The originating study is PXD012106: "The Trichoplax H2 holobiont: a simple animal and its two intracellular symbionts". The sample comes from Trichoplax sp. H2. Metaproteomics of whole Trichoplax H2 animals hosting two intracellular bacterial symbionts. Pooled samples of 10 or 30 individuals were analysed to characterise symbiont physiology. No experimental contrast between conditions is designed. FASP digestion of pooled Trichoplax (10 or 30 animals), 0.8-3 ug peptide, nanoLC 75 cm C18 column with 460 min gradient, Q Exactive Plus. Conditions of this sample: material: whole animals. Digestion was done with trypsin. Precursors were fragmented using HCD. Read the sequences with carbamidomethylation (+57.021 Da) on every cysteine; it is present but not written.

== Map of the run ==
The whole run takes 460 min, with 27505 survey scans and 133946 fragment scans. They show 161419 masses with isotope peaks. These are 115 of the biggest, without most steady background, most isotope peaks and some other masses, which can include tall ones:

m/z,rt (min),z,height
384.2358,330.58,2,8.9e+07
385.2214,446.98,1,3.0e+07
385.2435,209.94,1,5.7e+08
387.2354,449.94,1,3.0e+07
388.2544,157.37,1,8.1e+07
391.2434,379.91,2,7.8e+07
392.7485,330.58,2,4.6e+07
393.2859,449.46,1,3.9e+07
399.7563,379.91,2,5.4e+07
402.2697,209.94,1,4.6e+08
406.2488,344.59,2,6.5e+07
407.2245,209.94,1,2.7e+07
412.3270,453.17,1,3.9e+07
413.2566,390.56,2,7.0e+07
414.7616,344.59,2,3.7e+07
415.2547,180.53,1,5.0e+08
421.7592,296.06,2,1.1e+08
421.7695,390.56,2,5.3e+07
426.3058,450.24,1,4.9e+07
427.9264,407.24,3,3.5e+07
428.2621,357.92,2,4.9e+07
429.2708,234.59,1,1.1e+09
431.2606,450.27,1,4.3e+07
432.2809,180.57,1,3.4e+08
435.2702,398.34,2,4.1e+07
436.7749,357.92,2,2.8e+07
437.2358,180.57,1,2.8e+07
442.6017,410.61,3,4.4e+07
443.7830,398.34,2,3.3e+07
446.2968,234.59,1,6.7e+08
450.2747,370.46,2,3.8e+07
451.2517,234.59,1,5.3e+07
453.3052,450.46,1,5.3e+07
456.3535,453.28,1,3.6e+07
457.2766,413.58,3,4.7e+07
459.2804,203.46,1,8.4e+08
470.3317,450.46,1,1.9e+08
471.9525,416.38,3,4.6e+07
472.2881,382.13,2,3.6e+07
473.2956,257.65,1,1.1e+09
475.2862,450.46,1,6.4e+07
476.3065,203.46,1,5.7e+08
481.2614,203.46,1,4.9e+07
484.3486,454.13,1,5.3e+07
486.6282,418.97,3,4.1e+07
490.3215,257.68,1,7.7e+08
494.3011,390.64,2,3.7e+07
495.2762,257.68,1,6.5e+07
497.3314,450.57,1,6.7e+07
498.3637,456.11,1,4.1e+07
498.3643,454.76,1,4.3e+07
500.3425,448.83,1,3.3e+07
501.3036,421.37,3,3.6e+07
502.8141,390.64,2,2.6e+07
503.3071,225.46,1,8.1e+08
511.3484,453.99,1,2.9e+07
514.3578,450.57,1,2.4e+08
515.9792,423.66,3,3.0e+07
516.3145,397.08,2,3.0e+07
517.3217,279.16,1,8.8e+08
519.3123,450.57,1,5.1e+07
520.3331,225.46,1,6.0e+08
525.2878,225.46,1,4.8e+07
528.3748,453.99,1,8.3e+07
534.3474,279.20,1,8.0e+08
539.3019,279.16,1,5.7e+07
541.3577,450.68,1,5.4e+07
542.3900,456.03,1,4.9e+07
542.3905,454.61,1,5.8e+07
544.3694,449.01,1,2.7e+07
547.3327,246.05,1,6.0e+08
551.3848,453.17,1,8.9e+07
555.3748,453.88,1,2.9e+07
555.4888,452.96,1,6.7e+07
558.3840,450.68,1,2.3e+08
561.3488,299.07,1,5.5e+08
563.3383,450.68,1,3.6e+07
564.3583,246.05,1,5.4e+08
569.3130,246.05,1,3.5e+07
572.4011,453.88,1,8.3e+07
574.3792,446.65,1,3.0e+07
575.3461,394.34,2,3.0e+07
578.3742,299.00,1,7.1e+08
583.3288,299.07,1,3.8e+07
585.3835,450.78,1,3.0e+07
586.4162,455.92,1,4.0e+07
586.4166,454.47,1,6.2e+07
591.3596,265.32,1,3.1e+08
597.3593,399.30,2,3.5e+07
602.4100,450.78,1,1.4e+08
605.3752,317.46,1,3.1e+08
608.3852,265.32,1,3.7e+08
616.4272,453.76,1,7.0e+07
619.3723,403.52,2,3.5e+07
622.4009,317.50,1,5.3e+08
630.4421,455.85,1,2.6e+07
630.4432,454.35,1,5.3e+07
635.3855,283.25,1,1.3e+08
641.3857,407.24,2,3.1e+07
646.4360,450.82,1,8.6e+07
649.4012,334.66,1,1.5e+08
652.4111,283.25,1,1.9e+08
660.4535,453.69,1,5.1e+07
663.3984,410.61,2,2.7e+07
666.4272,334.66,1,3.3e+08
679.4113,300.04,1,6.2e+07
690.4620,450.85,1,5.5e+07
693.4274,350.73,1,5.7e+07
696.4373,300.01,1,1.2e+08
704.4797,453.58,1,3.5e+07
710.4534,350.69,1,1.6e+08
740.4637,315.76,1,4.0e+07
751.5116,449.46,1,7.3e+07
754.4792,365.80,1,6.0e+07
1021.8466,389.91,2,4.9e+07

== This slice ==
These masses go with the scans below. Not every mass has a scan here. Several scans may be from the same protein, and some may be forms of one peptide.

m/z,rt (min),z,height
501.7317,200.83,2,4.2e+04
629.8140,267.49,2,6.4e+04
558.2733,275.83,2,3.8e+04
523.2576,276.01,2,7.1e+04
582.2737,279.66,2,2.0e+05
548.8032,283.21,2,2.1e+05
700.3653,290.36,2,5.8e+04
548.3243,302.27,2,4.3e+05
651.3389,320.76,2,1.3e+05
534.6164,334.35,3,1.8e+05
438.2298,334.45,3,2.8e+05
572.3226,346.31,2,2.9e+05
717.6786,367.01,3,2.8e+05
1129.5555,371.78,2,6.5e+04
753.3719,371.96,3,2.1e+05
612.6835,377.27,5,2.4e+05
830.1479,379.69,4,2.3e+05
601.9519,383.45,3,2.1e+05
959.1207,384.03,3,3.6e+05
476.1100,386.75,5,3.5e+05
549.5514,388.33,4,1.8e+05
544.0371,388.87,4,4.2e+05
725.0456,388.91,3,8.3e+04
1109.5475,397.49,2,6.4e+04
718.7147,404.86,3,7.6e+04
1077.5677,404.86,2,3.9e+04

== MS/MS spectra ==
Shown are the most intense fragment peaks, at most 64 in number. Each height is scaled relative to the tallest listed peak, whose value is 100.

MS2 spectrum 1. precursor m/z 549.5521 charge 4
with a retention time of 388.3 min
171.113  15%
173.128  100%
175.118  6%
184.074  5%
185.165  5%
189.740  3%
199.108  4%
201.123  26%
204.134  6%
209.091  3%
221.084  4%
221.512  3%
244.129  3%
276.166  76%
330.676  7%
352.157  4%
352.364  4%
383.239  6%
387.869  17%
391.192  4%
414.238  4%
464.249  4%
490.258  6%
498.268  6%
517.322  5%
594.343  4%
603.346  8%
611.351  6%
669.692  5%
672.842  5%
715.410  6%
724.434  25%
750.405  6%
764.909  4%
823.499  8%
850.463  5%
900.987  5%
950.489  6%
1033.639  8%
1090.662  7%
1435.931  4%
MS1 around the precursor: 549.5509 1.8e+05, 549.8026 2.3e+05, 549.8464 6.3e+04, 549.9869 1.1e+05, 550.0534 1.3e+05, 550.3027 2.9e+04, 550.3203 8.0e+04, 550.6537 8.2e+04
Explained peaks: 171.113 = b2; 175.118 = y1; 276.166 = y2; 391.192 = y3; 490.258 = y4; 603.346 = y5; 672.842 = y11++; 750.405 = y6; 764.909 = y13++; 950.489 = y8
Proposed peptide: GIQPTGLLAHEKAEFIVDTR (secure)
Protein: Calponin-homology (CH) domain-containing protein (TRIADDRAFT_62084, B3SCS9, Trichoplax adhaerens)

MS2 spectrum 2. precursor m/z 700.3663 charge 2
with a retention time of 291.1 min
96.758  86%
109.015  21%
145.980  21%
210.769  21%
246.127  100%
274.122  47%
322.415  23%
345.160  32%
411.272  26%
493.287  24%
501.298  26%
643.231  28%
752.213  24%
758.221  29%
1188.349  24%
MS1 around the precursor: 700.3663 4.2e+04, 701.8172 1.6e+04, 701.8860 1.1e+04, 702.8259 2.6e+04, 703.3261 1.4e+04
Explained peaks: 246.127 = a2; 274.122 = b2; 345.160 = b3; 501.298 = y5
Proposed peptide: CIATGPGIEPASVK (uncertain)
Protein: Calponin-homology (CH) domain-containing protein (TRIADDRAFT_62084, B3SCS9, Trichoplax adhaerens), if the peptide is right

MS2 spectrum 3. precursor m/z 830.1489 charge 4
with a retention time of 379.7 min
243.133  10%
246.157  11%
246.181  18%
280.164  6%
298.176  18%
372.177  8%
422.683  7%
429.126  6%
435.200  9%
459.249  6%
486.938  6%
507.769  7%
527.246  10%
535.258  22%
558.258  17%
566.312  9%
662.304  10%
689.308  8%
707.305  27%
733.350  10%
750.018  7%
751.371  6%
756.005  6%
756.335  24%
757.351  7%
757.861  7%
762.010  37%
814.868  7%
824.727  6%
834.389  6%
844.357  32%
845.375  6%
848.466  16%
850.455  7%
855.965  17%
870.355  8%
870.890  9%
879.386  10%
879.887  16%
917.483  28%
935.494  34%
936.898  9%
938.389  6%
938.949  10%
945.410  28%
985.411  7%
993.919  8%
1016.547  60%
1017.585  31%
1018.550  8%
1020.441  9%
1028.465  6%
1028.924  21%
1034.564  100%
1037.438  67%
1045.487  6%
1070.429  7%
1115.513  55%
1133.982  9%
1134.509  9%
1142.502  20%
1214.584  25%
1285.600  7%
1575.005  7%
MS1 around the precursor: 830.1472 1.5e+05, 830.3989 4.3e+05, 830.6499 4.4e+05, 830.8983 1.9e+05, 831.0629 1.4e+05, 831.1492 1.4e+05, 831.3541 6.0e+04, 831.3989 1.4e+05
Explained peaks: 246.181 = y2; 280.164 = internal-PIS-H2O; 298.176 = internal-PIS; 422.683 = y7++; 459.249 = b9-H2O++; 527.246 = internal-PISND; 535.258 = y4; 558.258 = y10++; 566.312 = b11++; 707.305 = y6; 757.351 = y14++; 762.010 = y21+++; 814.868 = y15++; 844.357 = y7; 848.466 = b8; 870.890 = y16-NH3++; 879.386 = y16++; 879.887 = y16++ isotope; 917.483 = b9-H2O; 935.494 = b9; 936.898 = y17++; 945.410 = y8; 985.411 = y18-NH3++; 993.919 = y18++; 1016.547 = b10-H2O; 1028.924 = y19-NH3++; 1034.564 = b10; 1037.438 = y19++; 1115.513 = y10; 1133.982 = y21-NH3++; 1142.502 = y21++; 1214.584 = y11; 1285.600 = y12
Proposed peptide: AIGNLLHESVPISNDEDNNAVVATHGDCEVK (secure)
Protein: serine--tRNA ligase (TRIADDRAFT_25588, B3RWV6, Trichoplax adhaerens)

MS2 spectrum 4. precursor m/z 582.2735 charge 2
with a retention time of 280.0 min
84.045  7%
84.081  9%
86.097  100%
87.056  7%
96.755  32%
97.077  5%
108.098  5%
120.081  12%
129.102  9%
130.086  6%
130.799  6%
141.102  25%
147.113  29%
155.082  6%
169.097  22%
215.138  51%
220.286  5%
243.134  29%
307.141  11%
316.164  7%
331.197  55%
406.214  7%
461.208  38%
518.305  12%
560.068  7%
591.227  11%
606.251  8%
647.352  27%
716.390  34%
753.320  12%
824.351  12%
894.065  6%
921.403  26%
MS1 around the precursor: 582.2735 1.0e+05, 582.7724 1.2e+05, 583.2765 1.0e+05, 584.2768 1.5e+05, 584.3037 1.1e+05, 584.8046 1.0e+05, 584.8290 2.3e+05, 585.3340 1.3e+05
Explained peaks: 84.045 = imm E-H2O; 84.081 = imm K-NH3; 86.097 = imm L/I; 120.081 = imm F; 129.102 = y1-H2O; 130.086 = y1-NH3; 141.102 = internal-PA-CO; 147.113 = y1; 169.097 = internal-PA; 215.138 = a2; 243.134 = b2; 316.164 = internal-PAF; 331.197 = y3; 461.208 = y8++; 606.251 = y5; 753.320 = y6; 824.351 = y7; 921.403 = y8
Proposed peptide: IEPAFCDPSK (secure)
Protein: Calponin-homology (CH) domain-containing protein (TRIADDRAFT_62084, B3SCS9, Trichoplax adhaerens)

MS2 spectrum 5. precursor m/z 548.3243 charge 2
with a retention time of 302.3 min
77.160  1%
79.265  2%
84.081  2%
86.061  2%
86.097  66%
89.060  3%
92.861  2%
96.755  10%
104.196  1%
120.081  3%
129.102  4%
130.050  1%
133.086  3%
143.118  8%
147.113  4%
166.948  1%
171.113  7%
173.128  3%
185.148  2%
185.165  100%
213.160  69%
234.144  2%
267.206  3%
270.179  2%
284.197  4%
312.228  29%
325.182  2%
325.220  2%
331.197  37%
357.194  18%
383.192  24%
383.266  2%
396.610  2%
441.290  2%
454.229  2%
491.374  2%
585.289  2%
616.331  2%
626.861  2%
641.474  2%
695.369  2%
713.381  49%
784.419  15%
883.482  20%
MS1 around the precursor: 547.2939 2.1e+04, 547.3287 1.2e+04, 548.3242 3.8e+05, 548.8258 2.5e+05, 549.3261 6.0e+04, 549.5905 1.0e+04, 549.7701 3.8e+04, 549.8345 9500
Explained peaks: 84.081 = imm K-NH3; 86.097 = imm L/I; 129.102 = y1-H2O; 143.118 = internal-VA-CO; 147.113 = y1; 171.113 = internal-VA; 185.165 = a2; 213.160 = b2; 234.144 = y2; 284.197 = internal-IVA; 312.228 = b3; 331.197 = y3; 357.194 = y7++; 383.192 = internal-PGID; 383.266 = b4; 616.331 = y6; 695.369 = y7-H2O; 713.381 = y7; 784.419 = y8; 883.482 = y9
Proposed peptide: VIVAPGIDPSK (secure)
Protein: Calponin-homology (CH) domain-containing protein (TRIADDRAFT_62084, B3SCS9, Trichoplax adhaerens)

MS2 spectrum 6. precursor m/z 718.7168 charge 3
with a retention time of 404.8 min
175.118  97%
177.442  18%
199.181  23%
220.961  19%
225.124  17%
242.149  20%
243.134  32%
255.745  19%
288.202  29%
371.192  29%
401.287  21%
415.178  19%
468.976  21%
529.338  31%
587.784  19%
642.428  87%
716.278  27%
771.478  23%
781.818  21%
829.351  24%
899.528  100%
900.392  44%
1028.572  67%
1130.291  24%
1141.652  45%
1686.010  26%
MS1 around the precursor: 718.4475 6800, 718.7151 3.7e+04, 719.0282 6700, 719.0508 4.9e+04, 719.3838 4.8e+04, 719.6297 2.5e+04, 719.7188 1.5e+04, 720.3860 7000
Explained peaks: 175.118 = y1; 225.124 = b2-NH3; 242.149 = b2; 243.134 = internal-IE; 288.202 = y2; 371.192 = b3; 401.287 = y3; 642.428 = y5; 716.278 = b6; 829.351 = b7; 899.528 = y7; 900.392 = b8; 1028.572 = y8; 1141.652 = y9
Proposed peptide: IQEDDDLAIIEQEIQILR (secure)
Protein: Mitogen-activated protein kinase kinase kinase kinase (TRIADDRAFT_51772, B3RKU7, Trichoplax adhaerens)

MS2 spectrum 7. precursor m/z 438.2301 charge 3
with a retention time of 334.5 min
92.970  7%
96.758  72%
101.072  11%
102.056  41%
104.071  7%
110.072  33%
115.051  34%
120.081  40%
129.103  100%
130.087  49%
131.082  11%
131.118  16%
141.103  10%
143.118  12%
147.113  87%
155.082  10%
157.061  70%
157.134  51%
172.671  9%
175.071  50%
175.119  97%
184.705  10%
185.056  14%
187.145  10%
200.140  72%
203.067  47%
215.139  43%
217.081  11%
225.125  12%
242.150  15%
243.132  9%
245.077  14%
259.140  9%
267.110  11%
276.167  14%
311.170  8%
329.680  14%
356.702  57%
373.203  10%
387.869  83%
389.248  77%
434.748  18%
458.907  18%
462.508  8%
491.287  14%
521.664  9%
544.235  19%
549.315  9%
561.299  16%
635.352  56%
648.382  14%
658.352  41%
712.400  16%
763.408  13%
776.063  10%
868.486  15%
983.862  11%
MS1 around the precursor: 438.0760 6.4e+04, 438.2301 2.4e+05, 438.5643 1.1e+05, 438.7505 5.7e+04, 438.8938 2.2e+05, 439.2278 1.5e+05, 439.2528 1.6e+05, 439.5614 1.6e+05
Explained peaks: 102.056 = imm E; 110.072 = imm H; 129.103 = y1-H2O; 130.087 = y1-NH3; 147.113 = y1; 175.071 = a2; 185.056 = b2-H2O; 203.067 = b2; 215.139 = y4-NH3++; 356.702 = y6++; 434.748 = y8++; 491.287 = y9++; 712.400 = y6; 868.486 = y8
Proposed peptide: SDEIGVHEVSIK (probable)
Protein: Calponin-homology (CH) domain-containing protein (TRIADDRAFT_62084, B3SCS9, Trichoplax adhaerens)

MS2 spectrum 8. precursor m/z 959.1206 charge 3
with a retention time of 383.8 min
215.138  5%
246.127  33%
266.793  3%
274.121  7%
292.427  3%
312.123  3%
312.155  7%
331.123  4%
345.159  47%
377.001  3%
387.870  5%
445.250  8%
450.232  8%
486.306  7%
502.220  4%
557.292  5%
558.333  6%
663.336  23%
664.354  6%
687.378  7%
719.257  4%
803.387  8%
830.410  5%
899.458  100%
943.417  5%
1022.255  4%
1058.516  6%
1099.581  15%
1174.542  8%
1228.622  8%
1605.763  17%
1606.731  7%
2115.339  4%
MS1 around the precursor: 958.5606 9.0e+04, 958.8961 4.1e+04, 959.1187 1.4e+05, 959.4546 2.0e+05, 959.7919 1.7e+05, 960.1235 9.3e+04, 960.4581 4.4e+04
Explained peaks: 246.127 = internal-CI-CO; 274.121 = internal-CI; 331.123 = internal-SEN; 445.250 = y4; 450.232 = y8++; 557.292 = b5; 558.333 = y5; 664.354 = y12++; 687.378 = y6; 830.410 = b7; 899.458 = y8; 1058.516 = b9; 1099.581 = y10; 1228.622 = y11
Proposed peptide: LSNLECIDLSENCVESLPDEIGNVR (probable)
Protein: Leucine-rich repeat-containing protein 1 (TrispH2_005790, A0ACD6BAH4, Trichoplax sp.)

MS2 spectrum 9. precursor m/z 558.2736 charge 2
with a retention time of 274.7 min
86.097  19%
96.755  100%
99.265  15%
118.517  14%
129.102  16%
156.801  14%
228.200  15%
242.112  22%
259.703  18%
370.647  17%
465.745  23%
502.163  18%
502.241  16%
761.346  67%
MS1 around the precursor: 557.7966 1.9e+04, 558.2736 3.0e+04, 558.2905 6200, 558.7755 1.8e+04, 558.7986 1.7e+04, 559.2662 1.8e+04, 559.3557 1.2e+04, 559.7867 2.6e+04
Explained peaks: 86.097 = imm L/I; 129.102 = y1-H2O; 242.112 = b3; 502.163 = internal-PCDE; 761.346 = y6
Proposed peptide: GPSIPCDEIK (uncertain)
Protein: Calponin-homology (CH) domain-containing protein (TRIADDRAFT_62084, B3SCS9, Trichoplax adhaerens), if the peptide is right

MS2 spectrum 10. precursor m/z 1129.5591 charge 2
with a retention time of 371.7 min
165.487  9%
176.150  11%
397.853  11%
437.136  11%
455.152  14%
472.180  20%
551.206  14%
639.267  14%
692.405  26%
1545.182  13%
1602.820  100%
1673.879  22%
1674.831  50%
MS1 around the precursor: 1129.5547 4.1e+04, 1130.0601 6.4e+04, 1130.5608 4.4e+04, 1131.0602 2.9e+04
Explained peaks: 455.152 = b4-NH3; 472.180 = b4; 639.267 = b6-NH3; 692.405 = y6; 1602.820 = y14; 1673.879 = y15
Proposed peptide: NNQDIAPDIINNEDGTFLVR (uncertain)
Protein: Calponin-homology (CH) domain-containing protein (TRIADDRAFT_62084, B3SCS9, Trichoplax adhaerens), if the peptide is right

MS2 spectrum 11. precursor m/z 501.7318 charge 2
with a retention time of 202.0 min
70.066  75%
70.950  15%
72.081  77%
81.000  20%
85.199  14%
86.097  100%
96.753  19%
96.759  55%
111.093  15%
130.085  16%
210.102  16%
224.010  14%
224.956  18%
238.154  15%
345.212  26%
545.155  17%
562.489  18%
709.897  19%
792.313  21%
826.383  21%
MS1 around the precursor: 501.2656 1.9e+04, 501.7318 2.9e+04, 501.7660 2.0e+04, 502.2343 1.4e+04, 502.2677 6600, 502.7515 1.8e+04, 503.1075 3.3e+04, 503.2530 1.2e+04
Explained peaks: 70.066 = imm P; 86.097 = imm L/I; 130.085 = y1-NH3; 345.212 = y3; 792.313 = y7
Proposed peptide: LPGDCDPTK (probable)
Protein: Calponin-homology (CH) domain-containing protein (TRIADDRAFT_62084, B3SCS9, Trichoplax adhaerens)

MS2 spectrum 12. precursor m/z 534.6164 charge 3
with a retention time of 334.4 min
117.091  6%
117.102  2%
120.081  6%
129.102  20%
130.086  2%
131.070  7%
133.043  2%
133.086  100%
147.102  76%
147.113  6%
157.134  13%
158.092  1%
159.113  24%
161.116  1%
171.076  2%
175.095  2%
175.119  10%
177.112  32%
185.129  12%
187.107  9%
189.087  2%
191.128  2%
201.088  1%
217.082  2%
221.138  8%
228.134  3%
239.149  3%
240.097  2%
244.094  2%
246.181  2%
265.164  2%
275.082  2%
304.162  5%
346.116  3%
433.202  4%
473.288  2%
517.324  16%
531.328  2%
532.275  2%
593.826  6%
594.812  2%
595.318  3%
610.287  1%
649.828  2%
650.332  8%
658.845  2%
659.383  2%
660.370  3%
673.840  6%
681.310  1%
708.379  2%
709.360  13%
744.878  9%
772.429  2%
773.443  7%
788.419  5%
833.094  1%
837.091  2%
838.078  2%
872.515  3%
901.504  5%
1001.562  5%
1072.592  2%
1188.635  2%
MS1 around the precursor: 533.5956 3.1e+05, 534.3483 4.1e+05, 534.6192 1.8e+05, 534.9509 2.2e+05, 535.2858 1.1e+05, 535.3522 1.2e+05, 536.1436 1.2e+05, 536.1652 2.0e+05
Explained peaks: 133.043 = imm C(cam); 157.134 = a2; 158.092 = y1-NH3; 175.119 = y1; 185.129 = b2; 304.162 = y2; 346.116 = internal-ACN; 433.202 = y3; 532.275 = y4; 593.826 = y10++; 660.370 = y5; 673.840 = y11++; 709.360 = y12++; 744.878 = y13++; 872.515 = y7; 1001.562 = y8; 1072.592 = y9
Proposed peptide: IAACNAEVIKVEER (secure)
Protein: serine--tRNA ligase (TRIADDRAFT_25588, B3RWV6, Trichoplax adhaerens)

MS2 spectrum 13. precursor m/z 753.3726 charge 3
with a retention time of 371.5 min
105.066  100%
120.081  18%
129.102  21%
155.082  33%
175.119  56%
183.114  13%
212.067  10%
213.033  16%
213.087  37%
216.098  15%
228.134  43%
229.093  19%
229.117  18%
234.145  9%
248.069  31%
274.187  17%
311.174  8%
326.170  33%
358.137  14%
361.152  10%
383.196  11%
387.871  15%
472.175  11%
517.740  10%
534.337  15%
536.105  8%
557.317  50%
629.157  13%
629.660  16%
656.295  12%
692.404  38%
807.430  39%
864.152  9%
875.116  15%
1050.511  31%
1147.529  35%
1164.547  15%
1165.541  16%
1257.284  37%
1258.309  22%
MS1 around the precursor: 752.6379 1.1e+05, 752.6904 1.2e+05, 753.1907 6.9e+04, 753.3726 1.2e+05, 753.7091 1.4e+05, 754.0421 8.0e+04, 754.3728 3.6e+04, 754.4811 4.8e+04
Explained peaks: 120.081 = imm F; 175.119 = y1; 212.067 = b2-NH3; 229.093 = b2; 274.187 = y2; 326.170 = internal-PDI; 472.175 = b4; 534.337 = y4; 656.295 = b6; 692.404 = y6; 807.430 = y7; 1050.511 = y9; 1147.529 = y10-NH3; 1164.547 = y10; 1165.541 = y10 isotope
Proposed peptide: NNQDIAPDIINNEDGTFLVR (secure)
Protein: Calponin-homology (CH) domain-containing protein (TRIADDRAFT_62084, B3SCS9, Trichoplax adhaerens)

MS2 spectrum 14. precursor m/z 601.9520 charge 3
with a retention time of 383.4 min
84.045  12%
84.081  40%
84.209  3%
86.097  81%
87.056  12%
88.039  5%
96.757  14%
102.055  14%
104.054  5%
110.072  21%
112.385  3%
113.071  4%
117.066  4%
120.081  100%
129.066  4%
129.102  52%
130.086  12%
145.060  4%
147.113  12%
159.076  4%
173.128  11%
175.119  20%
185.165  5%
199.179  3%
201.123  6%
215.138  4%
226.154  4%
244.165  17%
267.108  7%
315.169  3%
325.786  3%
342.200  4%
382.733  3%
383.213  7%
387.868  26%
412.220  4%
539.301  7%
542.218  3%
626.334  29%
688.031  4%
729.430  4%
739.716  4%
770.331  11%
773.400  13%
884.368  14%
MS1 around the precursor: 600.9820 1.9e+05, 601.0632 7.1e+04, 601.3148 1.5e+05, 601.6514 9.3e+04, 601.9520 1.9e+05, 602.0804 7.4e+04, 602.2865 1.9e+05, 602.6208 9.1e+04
Explained peaks: 84.045 = imm E-H2O; 86.097 = imm L/I; 87.056 = imm N; 88.039 = imm D; 102.055 = imm E; 110.072 = imm H; 117.066 = internal-SG-CO; 120.081 = imm F; 145.060 = internal-SG; 173.128 = internal-SI-CO; 175.119 = y1; 201.123 = internal-SI; 267.108 = b2; 383.213 = y3; 539.301 = y5; 542.218 = b5; 626.334 = y6; 770.331 = b7; 773.400 = y7; 884.368 = b8
Proposed peptide: HETSSIDNFFSGVAHR (secure)
Protein: Glutamine synthetase (TRIADDRAFT_49883, B3RP27, Trichoplax adhaerens)

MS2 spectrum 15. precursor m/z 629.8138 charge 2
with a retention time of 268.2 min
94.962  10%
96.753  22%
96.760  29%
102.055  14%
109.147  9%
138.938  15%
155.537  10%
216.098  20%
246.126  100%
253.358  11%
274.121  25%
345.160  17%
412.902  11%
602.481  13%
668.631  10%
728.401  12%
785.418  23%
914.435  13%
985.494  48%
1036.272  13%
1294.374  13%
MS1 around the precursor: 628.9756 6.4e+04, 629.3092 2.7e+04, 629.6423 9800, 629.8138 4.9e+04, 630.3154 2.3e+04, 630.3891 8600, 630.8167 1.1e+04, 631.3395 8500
Explained peaks: 102.055 = imm E; 216.098 = internal-QS; 246.126 = a2; 274.121 = b2; 345.160 = b3; 728.401 = y7; 785.418 = y8; 985.494 = y10
Proposed peptide: CIAEGPGLQSAR (probable)
Protein: Calponin-homology (CH) domain-containing protein (TRIADDRAFT_62084, B3SCS9, Trichoplax adhaerens)

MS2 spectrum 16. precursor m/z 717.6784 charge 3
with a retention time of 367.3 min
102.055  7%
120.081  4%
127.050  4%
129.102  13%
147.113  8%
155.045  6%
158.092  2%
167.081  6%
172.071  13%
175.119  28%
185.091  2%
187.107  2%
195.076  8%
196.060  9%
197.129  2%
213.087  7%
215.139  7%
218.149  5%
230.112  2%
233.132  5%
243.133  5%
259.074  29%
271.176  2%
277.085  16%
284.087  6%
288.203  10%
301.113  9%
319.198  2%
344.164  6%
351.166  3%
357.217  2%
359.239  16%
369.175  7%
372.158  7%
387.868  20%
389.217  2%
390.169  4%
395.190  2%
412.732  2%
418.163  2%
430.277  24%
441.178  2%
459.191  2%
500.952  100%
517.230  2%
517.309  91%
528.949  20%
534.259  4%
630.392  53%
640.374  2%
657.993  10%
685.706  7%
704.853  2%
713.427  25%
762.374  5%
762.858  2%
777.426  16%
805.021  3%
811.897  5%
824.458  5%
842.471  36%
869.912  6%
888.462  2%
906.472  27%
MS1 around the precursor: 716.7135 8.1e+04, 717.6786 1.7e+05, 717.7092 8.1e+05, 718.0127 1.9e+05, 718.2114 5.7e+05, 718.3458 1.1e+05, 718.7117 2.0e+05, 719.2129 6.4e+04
Explained peaks: 102.055 = imm E; 120.081 = imm F; 129.102 = y1-H2O; 147.113 = y1; 155.045 = b2-NH3; 172.071 = b2; 218.149 = y2; 284.087 = b3-NH3; 301.113 = b3; 319.198 = y3; 534.259 = y9++; 704.853 = y12++; 762.374 = y13++; 811.897 = y14++
Proposed peptide: GNELDVDIIDNRDDTFTAK (probable)
Protein: Calponin-homology (CH) domain-containing protein (TRIADDRAFT_62084, B3SCS9, Trichoplax adhaerens)

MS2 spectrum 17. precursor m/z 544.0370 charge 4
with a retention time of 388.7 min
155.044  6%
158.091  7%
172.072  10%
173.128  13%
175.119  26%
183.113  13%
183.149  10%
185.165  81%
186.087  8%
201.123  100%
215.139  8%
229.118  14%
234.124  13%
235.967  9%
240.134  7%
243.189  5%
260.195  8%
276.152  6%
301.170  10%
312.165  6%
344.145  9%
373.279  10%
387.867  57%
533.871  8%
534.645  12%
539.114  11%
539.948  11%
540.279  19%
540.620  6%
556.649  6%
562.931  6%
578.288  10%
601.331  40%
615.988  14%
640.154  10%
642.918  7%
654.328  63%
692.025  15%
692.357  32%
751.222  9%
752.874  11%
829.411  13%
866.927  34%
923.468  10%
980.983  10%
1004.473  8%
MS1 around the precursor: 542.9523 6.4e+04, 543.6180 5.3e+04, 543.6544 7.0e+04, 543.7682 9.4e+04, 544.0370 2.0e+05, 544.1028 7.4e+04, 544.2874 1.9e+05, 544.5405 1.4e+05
Explained peaks: 158.091 = y1-NH3; 172.072 = internal-GN; 173.128 = internal-SI-CO; 175.119 = y1; 183.113 = internal-SI-H2O; 185.165 = a2; 201.123 = internal-SI; 229.118 = internal-LD; 301.170 = y5++; 344.145 = internal-DLD; 539.948 = y14+++; 540.279 = y14+++ isotope; 578.288 = y15+++; 601.331 = y5; 615.988 = y16+++; 654.328 = y17+++; 692.025 = y18+++; 692.357 = b12-H2O++; 752.874 = y13++; 829.411 = y8; 866.927 = y15++; 923.468 = y16++; 980.983 = y17++
Proposed peptide: VLDLDLFREDKGGNPESIR (secure)
Protein: serine--tRNA ligase (TRIADDRAFT_25588, B3RWV6, Trichoplax adhaerens)

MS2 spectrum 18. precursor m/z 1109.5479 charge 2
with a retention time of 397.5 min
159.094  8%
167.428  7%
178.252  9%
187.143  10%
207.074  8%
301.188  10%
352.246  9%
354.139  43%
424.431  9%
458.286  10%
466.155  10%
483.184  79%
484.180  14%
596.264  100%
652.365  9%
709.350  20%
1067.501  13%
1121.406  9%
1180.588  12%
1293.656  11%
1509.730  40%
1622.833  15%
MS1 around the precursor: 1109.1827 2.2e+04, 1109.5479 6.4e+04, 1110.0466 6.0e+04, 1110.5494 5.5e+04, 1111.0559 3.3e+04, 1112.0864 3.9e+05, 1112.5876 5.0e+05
Explained peaks: 354.139 = b3; 466.155 = b4-NH3; 483.184 = b4; 596.264 = b5; 652.365 = y6; 709.350 = b6; 1067.501 = y10; 1180.588 = y11; 1293.656 = y12; 1509.730 = y14; 1622.833 = y15
Proposed peptide: [Gln->pyro-Glu]-QNQEIISEIIENGDGTFTVK (probable)
Protein: Calponin-homology (CH) domain-containing protein (TRIADDRAFT_62084, B3SCS9, Trichoplax adhaerens)

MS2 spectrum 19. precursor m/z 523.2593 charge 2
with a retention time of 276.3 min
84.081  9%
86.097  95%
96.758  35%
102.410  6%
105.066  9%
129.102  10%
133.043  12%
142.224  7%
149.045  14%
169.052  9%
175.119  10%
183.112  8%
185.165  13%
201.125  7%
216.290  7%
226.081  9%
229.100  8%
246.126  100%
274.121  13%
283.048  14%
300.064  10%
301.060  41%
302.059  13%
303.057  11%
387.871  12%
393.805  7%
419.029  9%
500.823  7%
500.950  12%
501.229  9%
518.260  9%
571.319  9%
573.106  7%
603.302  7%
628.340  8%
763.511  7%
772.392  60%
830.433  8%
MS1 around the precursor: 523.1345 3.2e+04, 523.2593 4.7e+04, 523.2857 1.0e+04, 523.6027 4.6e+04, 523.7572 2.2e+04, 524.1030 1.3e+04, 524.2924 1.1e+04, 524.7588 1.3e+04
Explained peaks: 86.097 = imm L/I; 133.043 = a1; 175.119 = y1; 246.126 = a2; 274.121 = b2; 571.319 = y5; 628.340 = y6; 772.392 = y8
Proposed peptide: CLGSGPGLER (probable)
Protein: Calponin-homology (CH) domain-containing protein (TRIADDRAFT_62084, B3SCS9, Trichoplax adhaerens)

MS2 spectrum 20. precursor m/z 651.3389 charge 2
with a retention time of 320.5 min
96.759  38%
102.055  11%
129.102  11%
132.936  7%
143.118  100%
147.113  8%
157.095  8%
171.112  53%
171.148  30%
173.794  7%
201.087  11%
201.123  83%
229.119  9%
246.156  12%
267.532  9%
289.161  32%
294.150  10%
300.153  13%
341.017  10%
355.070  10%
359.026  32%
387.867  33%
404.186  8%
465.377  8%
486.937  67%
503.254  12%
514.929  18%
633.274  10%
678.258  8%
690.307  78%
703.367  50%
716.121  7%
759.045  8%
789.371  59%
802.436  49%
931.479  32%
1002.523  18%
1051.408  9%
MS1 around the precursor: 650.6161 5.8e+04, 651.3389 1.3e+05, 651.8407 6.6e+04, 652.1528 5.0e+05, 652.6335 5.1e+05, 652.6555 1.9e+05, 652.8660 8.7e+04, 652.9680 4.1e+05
Explained peaks: 102.055 = imm E; 143.118 = a2; 171.112 = b2; 289.161 = y2; 300.153 = b3; 404.186 = y3; 503.254 = y4; 703.367 = y6; 802.436 = y7; 931.479 = y8; 1002.523 = y9
Proposed peptide: GIEAEVSIVDNR (secure)
Protein: Calponin-homology (CH) domain-containing protein (TRIADDRAFT_62084, B3SCS9, Trichoplax adhaerens)

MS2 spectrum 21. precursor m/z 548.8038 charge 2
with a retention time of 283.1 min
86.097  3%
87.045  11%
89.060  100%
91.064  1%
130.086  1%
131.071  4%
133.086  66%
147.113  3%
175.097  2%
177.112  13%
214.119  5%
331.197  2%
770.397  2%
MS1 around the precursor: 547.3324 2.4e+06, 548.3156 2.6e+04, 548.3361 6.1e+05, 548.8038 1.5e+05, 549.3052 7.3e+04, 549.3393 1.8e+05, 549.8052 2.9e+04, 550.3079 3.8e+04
Explained peaks: 86.097 = imm L/I; 130.086 = y1-NH3; 147.113 = y1; 214.119 = b2; 331.197 = y3; 770.397 = y8
Proposed peptide: VNIGPGIDPSK (probable)
Protein: Calponin-homology (CH) domain-containing protein (TRIADDRAFT_62084, B3SCS9, Trichoplax adhaerens)

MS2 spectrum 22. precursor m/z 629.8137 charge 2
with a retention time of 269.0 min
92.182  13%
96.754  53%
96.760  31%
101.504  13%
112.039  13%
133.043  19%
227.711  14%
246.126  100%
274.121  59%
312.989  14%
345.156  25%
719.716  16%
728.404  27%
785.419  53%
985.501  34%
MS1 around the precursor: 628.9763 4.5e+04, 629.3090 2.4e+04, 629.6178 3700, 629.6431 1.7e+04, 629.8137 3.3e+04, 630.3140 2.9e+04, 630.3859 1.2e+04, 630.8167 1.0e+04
The same precursor as scan 15. The peaks in common include that scan's b2, b3, y7, y8 and y10.
Explained peaks: 133.043 = a1; 246.126 = a2; 274.121 = b2; 345.156 = b3; 728.404 = y7; 785.419 = y8; 985.501 = y10
Proposed peptide: CIAEGPGLQSAR (probable)
Protein: Calponin-homology (CH) domain-containing protein (TRIADDRAFT_62084, B3SCS9, Trichoplax adhaerens)

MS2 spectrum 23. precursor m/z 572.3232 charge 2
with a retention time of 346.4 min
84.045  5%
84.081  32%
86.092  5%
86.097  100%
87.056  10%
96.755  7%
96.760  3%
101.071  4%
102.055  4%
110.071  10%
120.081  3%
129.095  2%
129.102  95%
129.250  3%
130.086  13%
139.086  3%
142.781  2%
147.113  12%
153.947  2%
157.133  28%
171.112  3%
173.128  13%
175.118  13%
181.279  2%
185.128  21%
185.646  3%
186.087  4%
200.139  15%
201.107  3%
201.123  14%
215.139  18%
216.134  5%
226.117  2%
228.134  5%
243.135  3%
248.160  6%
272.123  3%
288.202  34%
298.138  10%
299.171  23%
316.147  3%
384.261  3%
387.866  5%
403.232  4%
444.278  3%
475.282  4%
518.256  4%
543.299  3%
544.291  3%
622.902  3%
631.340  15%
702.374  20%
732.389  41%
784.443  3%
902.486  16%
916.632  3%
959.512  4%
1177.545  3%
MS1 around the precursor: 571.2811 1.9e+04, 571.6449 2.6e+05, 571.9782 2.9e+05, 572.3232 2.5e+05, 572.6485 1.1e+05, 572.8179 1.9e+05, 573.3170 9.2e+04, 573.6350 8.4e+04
Explained peaks: 86.097 = imm L/I; 87.056 = imm N; 157.133 = a2; 175.118 = y1; 185.128 = b2; 186.087 = internal-AN; 200.139 = internal-NL-CO; 215.139 = internal-LT; 228.134 = internal-NL; 288.202 = y2; 299.171 = b3; 403.232 = y3; 518.256 = y4; 631.340 = y5; 732.389 = y6; 959.512 = y8
Proposed peptide: LANLTIDDLR (secure)
Protein: serine--tRNA ligase (TRIADDRAFT_25588, B3RWV6, Trichoplax adhaerens)

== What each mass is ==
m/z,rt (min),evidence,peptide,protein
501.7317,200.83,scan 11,LPGDCDPTK,Calponin-homology (CH) domain-containing protein (B3SCS9)
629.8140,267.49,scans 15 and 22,CIAEGPGLQSAR,Calponin-homology (CH) domain-containing protein (B3SCS9)
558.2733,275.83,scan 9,GPSIPCDEIK (uncertain),"Calponin-homology (CH) domain-containing protein (B3SCS9), if the peptide is right"
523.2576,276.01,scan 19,CLGSGPGLER,Calponin-homology (CH) domain-containing protein (B3SCS9)
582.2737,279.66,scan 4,IEPAFCDPSK,Calponin-homology (CH) domain-containing protein (B3SCS9)
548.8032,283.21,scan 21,VNIGPGIDPSK,Calponin-homology (CH) domain-containing protein (B3SCS9)
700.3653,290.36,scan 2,CIATGPGIEPASVK (uncertain),"Calponin-homology (CH) domain-containing protein (B3SCS9), if the peptide is right"
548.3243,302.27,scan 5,VIVAPGIDPSK,Calponin-homology (CH) domain-containing protein (B3SCS9)
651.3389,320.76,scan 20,GIEAEVSIVDNR,Calponin-homology (CH) domain-containing protein (B3SCS9)
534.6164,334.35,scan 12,IAACNAEVIKVEER,serine--tRNA ligase (B3RWV6)
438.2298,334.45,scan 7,SDEIGVHEVSIK,Calponin-homology (CH) domain-containing protein (B3SCS9)
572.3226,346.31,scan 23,LANLTIDDLR,serine--tRNA ligase (B3RWV6)
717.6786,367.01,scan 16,GNELDVDIIDNRDDTFTAK,Calponin-homology (CH) domain-containing protein (B3SCS9)
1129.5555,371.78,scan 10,NNQDIAPDIINNEDGTFLVR (uncertain),"Calponin-homology (CH) domain-containing protein (B3SCS9), if the peptide is right"
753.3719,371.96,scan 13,NNQDIAPDIINNEDGTFLVR,Calponin-homology (CH) domain-containing protein (B3SCS9)
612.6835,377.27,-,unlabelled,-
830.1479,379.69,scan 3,AIGNLLHESVPISNDEDNNAVVATHGDCEVK,serine--tRNA ligase (B3RWV6)
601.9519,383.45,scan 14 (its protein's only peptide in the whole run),HETSSIDNFFSGVAHR,Glutamine synthetase (B3RP27) (rests on one peptide)
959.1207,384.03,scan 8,LSNLECIDLSENCVESLPDEIGNVR,Leucine-rich repeat-containing protein 1 (A0ACD6BAH4)
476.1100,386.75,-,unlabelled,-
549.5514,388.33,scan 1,GIQPTGLLAHEKAEFIVDTR,Calponin-homology (CH) domain-containing protein (B3SCS9)
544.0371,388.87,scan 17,VLDLDLFREDKGGNPESIR,serine--tRNA ligase (B3RWV6)
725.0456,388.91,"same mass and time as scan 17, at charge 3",VLDLDLFREDKGGNPESIR,serine--tRNA ligase (B3RWV6)
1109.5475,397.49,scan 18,[Gln->pyro-Glu]-QNQEIISEIIENGDGTFTVK,Calponin-homology (CH) domain-containing protein (B3SCS9)
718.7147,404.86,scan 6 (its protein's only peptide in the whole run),IQEDDDLAIIEQEIQILR,Mitogen-activated protein kinase kinase kinase kinase (B3RKU7) (rests on one peptide)
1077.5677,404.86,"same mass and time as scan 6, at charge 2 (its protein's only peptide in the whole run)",IQEDDDLAIIEQEIQILR,Mitogen-activated protein kinase kinase kinase kinase (B3RKU7) (rests on one peptide)

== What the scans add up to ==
- Scans 1, 4, 5, 7, 11, 13, 15, 16, 18, 19, 20, 21 and 22: 12 peptides of Calponin-homology (CH) domain-containing protein (TRIADDRAFT_62084, B3SCS9, Trichoplax adhaerens). These scans cover residues 290-298, 305-324, 729-747, 981-991, 1271-1280, 1322-1333, 1422-1441, 1574-1584, 1681-1690, 2013-2032, 3007-3018 and 3748-3759 of its 3834 residues. Scans 2, 9 and 10 may belong here too.
- Scans 3, 12, 17 and 23: 4 peptides of serine--tRNA ligase (TRIADDRAFT_25588, B3RWV6, Trichoplax adhaerens). These scans cover residues 2-20, 88-97, 115-128 and 135-165 of its 491 residues.